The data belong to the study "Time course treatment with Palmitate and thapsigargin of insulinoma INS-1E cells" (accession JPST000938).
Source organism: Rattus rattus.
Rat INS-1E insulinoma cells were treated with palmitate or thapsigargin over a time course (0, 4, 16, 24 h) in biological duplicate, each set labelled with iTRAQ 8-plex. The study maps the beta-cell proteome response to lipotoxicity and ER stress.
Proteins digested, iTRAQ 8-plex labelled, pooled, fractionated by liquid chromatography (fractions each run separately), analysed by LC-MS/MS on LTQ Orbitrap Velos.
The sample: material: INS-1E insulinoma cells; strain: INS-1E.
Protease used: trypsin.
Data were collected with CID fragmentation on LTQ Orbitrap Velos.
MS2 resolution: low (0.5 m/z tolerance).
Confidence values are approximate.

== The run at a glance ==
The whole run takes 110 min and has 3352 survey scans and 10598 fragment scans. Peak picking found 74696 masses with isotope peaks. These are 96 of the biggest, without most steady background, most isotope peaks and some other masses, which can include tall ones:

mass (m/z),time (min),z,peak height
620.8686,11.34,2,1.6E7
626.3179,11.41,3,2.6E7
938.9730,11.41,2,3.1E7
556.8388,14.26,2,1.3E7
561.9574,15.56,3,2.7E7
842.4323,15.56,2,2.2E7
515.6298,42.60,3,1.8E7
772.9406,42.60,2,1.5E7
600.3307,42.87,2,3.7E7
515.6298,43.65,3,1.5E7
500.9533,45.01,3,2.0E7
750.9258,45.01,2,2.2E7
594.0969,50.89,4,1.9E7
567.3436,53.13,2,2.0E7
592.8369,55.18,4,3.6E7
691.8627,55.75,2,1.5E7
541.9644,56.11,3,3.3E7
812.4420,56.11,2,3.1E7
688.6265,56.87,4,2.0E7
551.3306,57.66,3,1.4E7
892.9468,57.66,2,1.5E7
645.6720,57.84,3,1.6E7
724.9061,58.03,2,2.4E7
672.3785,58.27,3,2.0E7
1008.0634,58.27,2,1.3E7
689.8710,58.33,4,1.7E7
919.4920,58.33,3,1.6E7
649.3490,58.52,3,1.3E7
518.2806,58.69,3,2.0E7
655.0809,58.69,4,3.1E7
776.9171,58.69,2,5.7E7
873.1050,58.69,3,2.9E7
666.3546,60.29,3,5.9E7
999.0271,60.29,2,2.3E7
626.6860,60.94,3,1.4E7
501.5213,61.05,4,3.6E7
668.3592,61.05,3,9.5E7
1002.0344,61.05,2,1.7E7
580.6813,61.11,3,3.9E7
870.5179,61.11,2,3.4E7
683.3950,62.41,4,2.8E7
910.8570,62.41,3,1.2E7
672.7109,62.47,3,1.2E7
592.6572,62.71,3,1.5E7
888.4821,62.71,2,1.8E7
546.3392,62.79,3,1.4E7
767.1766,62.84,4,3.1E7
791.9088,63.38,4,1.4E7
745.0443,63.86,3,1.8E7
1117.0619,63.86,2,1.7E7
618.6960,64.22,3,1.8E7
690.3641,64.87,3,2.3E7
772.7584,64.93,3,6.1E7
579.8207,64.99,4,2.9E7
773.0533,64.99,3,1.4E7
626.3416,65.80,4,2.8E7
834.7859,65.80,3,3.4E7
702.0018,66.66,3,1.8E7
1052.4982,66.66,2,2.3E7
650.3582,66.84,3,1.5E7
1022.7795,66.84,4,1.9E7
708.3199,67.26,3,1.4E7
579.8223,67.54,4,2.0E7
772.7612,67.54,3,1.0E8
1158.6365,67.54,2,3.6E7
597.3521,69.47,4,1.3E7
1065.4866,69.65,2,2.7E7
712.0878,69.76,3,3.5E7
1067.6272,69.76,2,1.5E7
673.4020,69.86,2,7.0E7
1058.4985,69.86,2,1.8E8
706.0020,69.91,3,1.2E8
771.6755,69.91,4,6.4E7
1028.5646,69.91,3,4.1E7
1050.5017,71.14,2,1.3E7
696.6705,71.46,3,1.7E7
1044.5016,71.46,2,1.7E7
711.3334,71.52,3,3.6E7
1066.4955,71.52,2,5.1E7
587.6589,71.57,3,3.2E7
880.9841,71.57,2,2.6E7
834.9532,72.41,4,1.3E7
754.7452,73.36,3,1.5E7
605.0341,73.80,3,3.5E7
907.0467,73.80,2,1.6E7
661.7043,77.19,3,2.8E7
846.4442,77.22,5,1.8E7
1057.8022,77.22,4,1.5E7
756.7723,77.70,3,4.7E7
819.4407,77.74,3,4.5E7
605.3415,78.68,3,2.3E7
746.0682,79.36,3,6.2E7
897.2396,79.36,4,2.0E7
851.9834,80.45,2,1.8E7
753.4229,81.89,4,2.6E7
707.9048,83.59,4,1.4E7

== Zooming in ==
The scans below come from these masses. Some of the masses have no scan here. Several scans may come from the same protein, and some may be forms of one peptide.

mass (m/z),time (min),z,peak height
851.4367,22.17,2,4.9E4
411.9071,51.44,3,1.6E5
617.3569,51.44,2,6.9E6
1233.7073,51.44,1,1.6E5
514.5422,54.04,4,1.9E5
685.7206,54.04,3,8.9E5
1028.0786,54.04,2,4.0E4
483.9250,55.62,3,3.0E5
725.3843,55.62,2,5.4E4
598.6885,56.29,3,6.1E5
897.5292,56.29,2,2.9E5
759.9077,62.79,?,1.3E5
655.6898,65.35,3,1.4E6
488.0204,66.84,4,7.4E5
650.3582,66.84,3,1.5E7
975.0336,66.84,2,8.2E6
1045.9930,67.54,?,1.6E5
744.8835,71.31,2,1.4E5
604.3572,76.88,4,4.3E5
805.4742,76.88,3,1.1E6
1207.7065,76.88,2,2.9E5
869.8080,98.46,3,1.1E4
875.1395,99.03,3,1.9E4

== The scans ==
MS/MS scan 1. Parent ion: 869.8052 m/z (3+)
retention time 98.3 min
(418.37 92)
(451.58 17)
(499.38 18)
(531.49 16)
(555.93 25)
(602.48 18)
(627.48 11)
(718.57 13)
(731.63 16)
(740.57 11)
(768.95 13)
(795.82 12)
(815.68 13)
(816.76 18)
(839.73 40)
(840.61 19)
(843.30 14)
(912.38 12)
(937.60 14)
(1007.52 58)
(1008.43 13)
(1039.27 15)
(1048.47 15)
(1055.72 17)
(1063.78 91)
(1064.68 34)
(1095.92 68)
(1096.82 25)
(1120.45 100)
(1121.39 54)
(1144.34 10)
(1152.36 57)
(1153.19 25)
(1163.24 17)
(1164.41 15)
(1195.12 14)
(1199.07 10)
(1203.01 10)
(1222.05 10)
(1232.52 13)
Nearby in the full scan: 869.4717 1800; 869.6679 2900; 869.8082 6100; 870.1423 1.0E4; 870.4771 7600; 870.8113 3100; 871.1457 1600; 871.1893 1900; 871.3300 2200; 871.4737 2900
Explained peaks:
ion	m/z
b1	418.37
y4	499.38
b2	531.49
y9^2	555.93
b3	602.48
y5	627.48
y12-H2O^2	718.57
b4	731.63
y6	740.57
y7	839.73
y7 iso1	840.61
y8-NH3	937.60
b6	1007.52
b6 iso1	1008.43
y17^2	1039.27
y18^2	1095.92
Sequences that fit:
#1 [+304.2054]-ILAEFEM[+15.9949]TLERDVLQPLNR (almost certain)

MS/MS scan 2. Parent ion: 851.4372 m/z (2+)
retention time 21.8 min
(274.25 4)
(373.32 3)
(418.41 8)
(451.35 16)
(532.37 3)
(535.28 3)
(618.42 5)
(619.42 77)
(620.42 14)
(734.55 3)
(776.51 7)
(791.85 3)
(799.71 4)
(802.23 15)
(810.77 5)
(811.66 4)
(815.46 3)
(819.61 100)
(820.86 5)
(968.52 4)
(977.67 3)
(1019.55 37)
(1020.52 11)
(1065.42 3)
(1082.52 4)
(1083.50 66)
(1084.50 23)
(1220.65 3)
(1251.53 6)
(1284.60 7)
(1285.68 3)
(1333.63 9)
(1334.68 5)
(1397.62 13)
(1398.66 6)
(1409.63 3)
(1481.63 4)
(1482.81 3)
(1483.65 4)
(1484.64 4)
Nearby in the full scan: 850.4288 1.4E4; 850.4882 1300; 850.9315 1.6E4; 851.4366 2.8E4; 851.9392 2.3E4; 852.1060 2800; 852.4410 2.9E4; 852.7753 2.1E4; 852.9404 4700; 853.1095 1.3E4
Explained peaks:
ion	m/z
b1	418.41
y1	451.35
y3	619.42
y3 iso1	620.42
y4	734.55
b5	968.52
y6	977.67
b6-H2O	1065.42
b6	1083.50
b6 iso1	1084.50
b8	1251.53
y8	1284.60
y8 iso1	1285.68
Sequences that fit:
#1 [+304.2054]-IC[+57.0215]M[+15.9949]NEDPAK[+304.2054] (more likely than not)

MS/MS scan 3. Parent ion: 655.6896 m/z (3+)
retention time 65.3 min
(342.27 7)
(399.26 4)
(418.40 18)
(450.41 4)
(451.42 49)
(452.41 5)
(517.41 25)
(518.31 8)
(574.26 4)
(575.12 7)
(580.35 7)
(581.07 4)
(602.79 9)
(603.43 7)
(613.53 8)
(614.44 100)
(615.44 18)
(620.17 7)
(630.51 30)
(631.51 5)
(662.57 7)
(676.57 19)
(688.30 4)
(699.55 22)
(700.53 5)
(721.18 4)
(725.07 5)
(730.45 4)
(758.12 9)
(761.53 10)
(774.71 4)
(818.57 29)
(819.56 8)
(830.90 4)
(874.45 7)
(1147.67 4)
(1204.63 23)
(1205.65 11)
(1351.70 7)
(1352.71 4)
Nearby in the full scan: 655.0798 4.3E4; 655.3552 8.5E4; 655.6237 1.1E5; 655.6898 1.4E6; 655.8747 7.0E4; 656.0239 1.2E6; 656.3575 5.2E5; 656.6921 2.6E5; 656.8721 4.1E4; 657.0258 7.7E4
Explained peaks:
ion	m/z
b1	418.40
y1	451.42
b2	517.41
b2 iso1	518.31
b8^2	602.79
y2	614.44
y2 iso1	615.44
b3	630.51
b3 iso1	631.51
b9^2	676.57
y9^2	725.07
b10^2	758.12
y3	761.53
y10^2	774.71
y4	818.57
y4 iso1	819.56
b7	1147.67
b8	1204.63
b8 iso1	1205.65
b9	1351.70
b9 iso1	1352.71
Sequences that fit:
#1 [+304.2054]-LVIC[+57.0215]P[+15.9949]DEGFYK[+304.2054] (more likely than not)

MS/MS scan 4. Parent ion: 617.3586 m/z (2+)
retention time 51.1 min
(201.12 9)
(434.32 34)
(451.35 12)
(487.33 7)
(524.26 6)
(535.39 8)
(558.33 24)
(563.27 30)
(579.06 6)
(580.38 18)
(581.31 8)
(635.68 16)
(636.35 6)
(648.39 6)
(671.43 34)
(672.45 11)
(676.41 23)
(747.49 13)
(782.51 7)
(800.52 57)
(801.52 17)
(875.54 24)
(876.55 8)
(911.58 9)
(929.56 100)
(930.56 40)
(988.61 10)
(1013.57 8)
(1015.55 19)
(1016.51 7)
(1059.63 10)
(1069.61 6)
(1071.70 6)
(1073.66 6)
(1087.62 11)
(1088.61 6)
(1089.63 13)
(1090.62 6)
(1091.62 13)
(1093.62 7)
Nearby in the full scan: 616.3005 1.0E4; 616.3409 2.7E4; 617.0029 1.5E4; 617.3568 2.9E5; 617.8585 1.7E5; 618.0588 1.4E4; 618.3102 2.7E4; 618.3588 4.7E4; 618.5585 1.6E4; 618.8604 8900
Explained peaks:
ion	m/z
b1	434.32
y4	487.33
a2	535.39
y5	558.33
b2	563.27
a3	648.39
y6	671.43
y6 iso1	672.45
b3	676.41
b4	747.49
y7-H2O	782.51
y7	800.52
y7 iso1	801.52
b5	875.54
b5 iso1	876.55
b6	988.61
b7	1059.63
Sequences that fit:
#1 [+304.2054]-EEIAQLAR (almost certain)

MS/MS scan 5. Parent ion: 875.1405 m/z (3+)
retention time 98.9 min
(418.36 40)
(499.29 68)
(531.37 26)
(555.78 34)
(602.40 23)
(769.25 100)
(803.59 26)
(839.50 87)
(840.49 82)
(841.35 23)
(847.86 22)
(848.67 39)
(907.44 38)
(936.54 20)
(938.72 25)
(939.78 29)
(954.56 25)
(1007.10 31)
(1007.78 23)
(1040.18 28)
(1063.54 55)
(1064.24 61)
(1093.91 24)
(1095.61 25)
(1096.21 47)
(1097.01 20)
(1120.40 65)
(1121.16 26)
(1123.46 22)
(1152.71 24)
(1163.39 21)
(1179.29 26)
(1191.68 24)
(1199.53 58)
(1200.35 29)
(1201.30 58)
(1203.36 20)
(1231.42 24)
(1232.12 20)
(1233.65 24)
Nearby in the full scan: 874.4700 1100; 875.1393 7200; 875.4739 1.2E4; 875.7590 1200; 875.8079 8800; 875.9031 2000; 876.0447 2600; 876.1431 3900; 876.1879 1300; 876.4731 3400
Explained peaks:
ion	m/z
b1	418.36
y4	499.29
b2	531.37
y9^2	555.78
b3	602.40
y7	839.50
y8-H2O	936.54
y8	954.56
b15^2	1063.54
Sequences that fit:
#1 [+304.2054]-ILAEFEM[+31.9898]TLERDVLQPLNR (about even)

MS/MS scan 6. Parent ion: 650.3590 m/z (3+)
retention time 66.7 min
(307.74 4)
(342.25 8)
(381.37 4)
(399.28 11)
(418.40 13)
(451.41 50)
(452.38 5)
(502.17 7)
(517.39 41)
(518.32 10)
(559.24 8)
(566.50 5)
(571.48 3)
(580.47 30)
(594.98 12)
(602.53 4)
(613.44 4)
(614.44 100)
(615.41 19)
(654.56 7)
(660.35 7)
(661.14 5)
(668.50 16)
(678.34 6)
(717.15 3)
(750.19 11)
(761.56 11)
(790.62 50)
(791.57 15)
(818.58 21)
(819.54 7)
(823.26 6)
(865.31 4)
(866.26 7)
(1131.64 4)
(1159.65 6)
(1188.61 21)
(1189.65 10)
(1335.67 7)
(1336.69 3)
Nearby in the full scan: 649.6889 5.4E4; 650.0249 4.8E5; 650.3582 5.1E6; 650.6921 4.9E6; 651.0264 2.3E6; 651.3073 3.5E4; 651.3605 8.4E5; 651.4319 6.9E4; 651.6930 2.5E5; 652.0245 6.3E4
Explained peaks:
ion	m/z
y2^2	307.74
y3^2	381.37
b1	418.40
y1	451.41
y1 iso1	452.38
b2	517.39
b2 iso1	518.32
b7^2	566.50
y7-H2O^2	571.48
y7^2	580.47
b8^2	594.98
a3	602.53
y2	614.44
y2 iso1	615.41
y8^2	660.35
b9^2	668.50
y9^2	717.15
b10^2	750.19
y3	761.56
b4	790.62
b4 iso1	791.57
y4	818.58
y4 iso1	819.54
b7	1131.64
y7	1159.65
b8	1188.61
b8 iso1	1189.65
b9	1335.67
b9 iso1	1336.69
Sequences that fit:
#1 [+304.2054]-LVIC[+57.0215]PDEGFYK[+304.2054] (almost certain)

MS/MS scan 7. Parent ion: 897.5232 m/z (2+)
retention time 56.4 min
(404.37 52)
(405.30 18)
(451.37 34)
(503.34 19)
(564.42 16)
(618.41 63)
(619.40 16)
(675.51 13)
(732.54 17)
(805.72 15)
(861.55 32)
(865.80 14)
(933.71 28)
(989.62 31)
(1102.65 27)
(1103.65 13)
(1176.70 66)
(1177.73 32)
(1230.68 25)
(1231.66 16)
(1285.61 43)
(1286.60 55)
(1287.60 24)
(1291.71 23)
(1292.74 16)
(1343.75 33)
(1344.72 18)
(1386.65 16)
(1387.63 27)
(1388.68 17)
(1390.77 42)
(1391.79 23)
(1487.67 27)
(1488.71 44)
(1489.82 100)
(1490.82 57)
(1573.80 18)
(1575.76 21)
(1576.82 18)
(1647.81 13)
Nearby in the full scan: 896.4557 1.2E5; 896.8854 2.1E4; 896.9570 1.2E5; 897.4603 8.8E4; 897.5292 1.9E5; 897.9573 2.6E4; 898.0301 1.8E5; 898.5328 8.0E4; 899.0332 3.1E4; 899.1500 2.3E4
Explained peaks:
ion	m/z
b1	404.37
b1 iso1	405.30
y1	451.37
b2	503.34
y2	564.42
b3	618.41
b3 iso1	619.40
y3-NH3	675.51
b4	732.54
y4	805.72
b5	861.55
y6	933.71
b7	989.62
b8	1102.65
b8 iso1	1103.65
y8	1176.70
y8 iso1	1177.73
b9	1230.68
b9 iso1	1231.66
y9	1291.71
y9 iso1	1292.74
b10	1343.75
b10 iso1	1344.72
y10	1390.77
y10 iso1	1391.79
Sequences that fit:
#1 [+304.2054]-VVDNEGALQLK[+304.2054] (highly likely)

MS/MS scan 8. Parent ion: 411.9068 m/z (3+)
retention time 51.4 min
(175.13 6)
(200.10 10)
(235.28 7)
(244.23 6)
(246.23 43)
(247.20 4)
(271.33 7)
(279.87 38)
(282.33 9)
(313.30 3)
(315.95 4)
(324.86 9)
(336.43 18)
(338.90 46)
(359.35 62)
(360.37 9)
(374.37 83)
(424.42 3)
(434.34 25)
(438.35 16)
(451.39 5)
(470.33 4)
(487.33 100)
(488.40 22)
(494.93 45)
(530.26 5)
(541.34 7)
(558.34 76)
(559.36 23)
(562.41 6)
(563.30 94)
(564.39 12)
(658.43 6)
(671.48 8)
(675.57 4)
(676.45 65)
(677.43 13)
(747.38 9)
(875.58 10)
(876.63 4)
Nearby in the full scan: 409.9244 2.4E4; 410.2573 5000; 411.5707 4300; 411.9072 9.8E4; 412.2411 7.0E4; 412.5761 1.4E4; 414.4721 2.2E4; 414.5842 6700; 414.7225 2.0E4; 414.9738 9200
The same neutral mass as scan 4, at another charge and at about the same time. Recurring here: that scan's b1, b2, b3, b4, b5, y4, y5 and y6.
Explained peaks:
ion	m/z
y1	175.13
y4-H2O^2	235.28
y4^2	244.23
y2	246.23
y5^2	279.87
b2^2	282.33
y6^2	336.43
b3^2	338.90
y3	359.35
y3 iso1	360.37
b4^2	374.37
b1	434.34
b5^2	438.35
y4-NH3	470.33
y4	487.33
y4 iso1	488.40
b6^2	494.93
y5-NH3	541.34
y5	558.34
y5 iso1	559.36
b2	563.30
b2 iso1	564.39
b3-H2O	658.43
y6	671.48
b3	676.45
b3 iso1	677.43
b4	747.38
b5	875.58
b5 iso1	876.63
Sequences that fit:
#1 [+304.2054]-EEIAQLAR (almost certain)

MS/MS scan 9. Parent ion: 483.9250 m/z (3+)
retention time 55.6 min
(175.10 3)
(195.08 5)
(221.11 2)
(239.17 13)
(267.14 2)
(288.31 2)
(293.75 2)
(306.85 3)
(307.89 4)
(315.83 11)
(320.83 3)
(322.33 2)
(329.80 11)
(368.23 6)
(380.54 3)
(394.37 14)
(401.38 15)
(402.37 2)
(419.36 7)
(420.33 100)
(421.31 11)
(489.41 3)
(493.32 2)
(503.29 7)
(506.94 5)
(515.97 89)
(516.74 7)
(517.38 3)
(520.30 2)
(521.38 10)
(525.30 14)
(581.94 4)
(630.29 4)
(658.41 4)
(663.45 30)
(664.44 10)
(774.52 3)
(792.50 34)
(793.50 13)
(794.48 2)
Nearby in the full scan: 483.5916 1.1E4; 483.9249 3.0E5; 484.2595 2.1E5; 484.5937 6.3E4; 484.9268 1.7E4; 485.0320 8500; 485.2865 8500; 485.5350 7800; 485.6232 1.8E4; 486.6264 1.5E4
Explained peaks:
ion	m/z
y1	175.10
y2	288.31
b3^2	329.80
b4^2	394.37
y3	401.38
y3 iso1	402.37
b1	420.33
b1 iso1	421.31
a2	493.32
b2-H2O	503.29
y8-H2O^2	506.94
y8^2	515.97
b2	521.38
b6^2	525.30
b7^2	581.94
b3	658.41
y5	663.45
y5 iso1	664.44
y6-H2O	774.52
y6	792.50
y6 iso1	793.50
Sequences that fit:
#1 [+304.2054]-DTHEFDLLR (almost certain)

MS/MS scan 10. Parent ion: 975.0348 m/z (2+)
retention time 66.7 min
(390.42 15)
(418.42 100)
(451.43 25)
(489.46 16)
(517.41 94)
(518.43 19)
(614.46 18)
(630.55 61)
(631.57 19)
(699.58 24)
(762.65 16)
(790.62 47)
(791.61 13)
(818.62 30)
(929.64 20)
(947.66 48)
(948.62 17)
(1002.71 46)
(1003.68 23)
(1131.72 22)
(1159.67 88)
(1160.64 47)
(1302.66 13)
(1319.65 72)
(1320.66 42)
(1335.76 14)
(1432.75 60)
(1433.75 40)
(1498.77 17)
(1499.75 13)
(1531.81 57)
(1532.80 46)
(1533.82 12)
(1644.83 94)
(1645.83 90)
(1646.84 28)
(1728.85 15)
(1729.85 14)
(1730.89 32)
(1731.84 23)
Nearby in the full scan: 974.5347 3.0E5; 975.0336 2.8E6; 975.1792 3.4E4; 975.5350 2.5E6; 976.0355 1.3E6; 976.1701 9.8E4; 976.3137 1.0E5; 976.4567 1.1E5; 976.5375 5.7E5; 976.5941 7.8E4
The same neutral mass as scan 6, at another charge and at about the same time. Shared peaks include scan 6's b2, b4, b7, b9, y1, y2, y4 and y7.
Explained peaks:
ion	m/z
a1	390.42
b1	418.42
y1	451.43
a2	489.46
b2	517.41
b2 iso1	518.43
y2	614.46
b3	630.55
b3 iso1	631.57
a4	762.65
b4	790.62
b4 iso1	791.61
y4	818.62
y5-H2O	929.64
y5	947.66
y5 iso1	948.62
b6	1002.71
b6 iso1	1003.68
b7	1131.72
y7	1159.67
y7 iso1	1160.64
y8-NH3	1302.66
y8	1319.65
y8 iso1	1320.66
b9	1335.76
y9	1432.75
y9 iso1	1433.75
b10	1498.77
b10 iso1	1499.75
y10	1531.81
y10 iso1	1532.80
Sequences that fit:
#1 [+304.2054]-LVIC[+57.0215]PDEGFYK[+304.2054] (almost certain)

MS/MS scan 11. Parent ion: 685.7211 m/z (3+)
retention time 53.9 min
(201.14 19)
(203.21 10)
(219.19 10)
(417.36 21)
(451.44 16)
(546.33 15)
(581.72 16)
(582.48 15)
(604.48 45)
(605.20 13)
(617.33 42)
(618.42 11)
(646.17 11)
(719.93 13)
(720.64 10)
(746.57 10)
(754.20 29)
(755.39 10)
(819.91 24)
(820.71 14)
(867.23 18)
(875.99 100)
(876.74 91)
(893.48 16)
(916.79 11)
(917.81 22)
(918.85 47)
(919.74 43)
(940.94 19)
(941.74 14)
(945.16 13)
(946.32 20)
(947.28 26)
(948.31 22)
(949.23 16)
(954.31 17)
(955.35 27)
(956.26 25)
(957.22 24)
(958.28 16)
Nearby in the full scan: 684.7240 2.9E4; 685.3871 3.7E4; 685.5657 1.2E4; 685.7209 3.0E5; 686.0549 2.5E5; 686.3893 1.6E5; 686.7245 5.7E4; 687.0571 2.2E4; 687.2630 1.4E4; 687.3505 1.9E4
Explained peaks:
ion	m/z
y3	417.36
y4	546.33
y10^3	604.48
y5	617.33
y5 iso1	618.42
b7^2	719.93
b8-H2O^2 or b4-H2O	746.57
b9^2	819.91
b5	893.48
b11^2	940.94
Sequences that fit:
#1 [+42.0106]-SDK[+304.2054]SELK[+304.2054]AELER (almost certain)

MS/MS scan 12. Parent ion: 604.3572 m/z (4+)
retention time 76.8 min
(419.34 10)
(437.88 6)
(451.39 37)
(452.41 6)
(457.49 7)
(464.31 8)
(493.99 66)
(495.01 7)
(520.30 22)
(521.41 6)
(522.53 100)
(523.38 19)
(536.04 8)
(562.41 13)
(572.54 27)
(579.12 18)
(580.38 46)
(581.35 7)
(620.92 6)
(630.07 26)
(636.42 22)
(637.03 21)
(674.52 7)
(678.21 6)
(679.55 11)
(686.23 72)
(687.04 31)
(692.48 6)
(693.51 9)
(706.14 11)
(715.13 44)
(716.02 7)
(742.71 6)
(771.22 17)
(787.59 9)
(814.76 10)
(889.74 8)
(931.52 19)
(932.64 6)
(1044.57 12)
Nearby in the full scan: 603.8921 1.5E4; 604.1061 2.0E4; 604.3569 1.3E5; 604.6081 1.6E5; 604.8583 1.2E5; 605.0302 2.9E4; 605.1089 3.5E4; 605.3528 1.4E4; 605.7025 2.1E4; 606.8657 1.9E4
Explained peaks:
ion	m/z
b1	419.34
y1	451.39
y1 iso1	452.41
y6^2	493.99
b2	520.30
b2 iso1	521.41
y7^2	522.53
y2-H2O	562.41
b9^2	572.54
y8^2	579.12
y2	580.38
y2 iso1	581.35
b10-H2O^2	620.92
b10^2	630.07
y9^2	636.42
b4	674.52
y3	679.55
y10^2	686.23
b12-H2O^2	706.14
b12^2	715.13
y11^2	742.71
y12^2	771.22
b5	787.59
y13^2	814.76
y5	889.74
b7	931.52
b7 iso1	932.64
b8	1044.57
Sequences that fit:
#1 [+304.2054]-NTPGLSGLVDLGPPLVEK[+304.2054] (almost certain)

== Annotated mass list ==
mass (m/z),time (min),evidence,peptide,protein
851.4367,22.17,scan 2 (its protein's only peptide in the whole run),[+304.2054]-IC[+57.0215]M[+15.9949]NEDPAK[+304.2054] (uncertain),"Ilk, if the peptide is right (rests on one peptide)"
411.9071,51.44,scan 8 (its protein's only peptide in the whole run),[+304.2054]-EEIAQLAR,Sigmar1 (rests on one peptide)
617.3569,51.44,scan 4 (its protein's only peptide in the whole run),[+304.2054]-EEIAQLAR,Sigmar1 (rests on one peptide)
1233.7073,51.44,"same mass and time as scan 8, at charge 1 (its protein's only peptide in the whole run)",[+304.2054]-EEIAQLAR,Sigmar1 (rests on one peptide)
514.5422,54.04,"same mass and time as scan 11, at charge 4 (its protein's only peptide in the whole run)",[+42.0106]-SDK[+304.2054]SELK[+304.2054]AELER,Dync1i2 (rests on one peptide)
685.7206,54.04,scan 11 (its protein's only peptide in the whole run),[+42.0106]-SDK[+304.2054]SELK[+304.2054]AELER,Dync1i2 (rests on one peptide)
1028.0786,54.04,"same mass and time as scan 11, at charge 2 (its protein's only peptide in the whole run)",[+42.0106]-SDK[+304.2054]SELK[+304.2054]AELER,Dync1i2 (rests on one peptide)
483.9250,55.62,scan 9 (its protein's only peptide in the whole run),[+304.2054]-DTHEFDLLR,Zfp277 (rests on one peptide)
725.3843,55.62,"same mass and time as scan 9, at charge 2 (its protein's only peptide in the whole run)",[+304.2054]-DTHEFDLLR,Zfp277 (rests on one peptide)
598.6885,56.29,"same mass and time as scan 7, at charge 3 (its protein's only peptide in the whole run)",[+304.2054]-VVDNEGALQLK[+304.2054],Wdr13 (rests on one peptide)
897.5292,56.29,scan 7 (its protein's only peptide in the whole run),[+304.2054]-VVDNEGALQLK[+304.2054],Wdr13 (rests on one peptide)
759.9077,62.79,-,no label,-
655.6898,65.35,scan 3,[+304.2054]-LVIC[+57.0215]P[+15.9949]DEGFYK[+304.2054] (uncertain),"Ube2m, if the peptide is right"
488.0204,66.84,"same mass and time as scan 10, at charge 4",[+304.2054]-LVIC[+57.0215]PDEGFYK[+304.2054],Ube2m
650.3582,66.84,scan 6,[+304.2054]-LVIC[+57.0215]PDEGFYK[+304.2054],Ube2m
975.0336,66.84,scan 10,[+304.2054]-LVIC[+57.0215]PDEGFYK[+304.2054],Ube2m
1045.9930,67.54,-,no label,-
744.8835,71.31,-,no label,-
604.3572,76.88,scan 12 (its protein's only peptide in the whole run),[+304.2054]-NTPGLSGLVDLGPPLVEK[+304.2054],Etl4 (rests on one peptide)
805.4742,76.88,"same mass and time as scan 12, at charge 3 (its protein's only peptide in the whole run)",[+304.2054]-NTPGLSGLVDLGPPLVEK[+304.2054],Etl4 (rests on one peptide)
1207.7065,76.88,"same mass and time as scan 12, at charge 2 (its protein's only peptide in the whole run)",[+304.2054]-NTPGLSGLVDLGPPLVEK[+304.2054],Etl4 (rests on one peptide)
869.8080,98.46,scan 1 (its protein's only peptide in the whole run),[+304.2054]-ILAEFEM[+15.9949]TLERDVLQPLNR,Sh3bp1 (rests on one peptide)
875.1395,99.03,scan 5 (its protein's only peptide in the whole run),[+304.2054]-ILAEFEM[+31.9898]TLERDVLQPLNR (only a guess),"Sh3bp1, if the peptide is right (rests on one peptide)"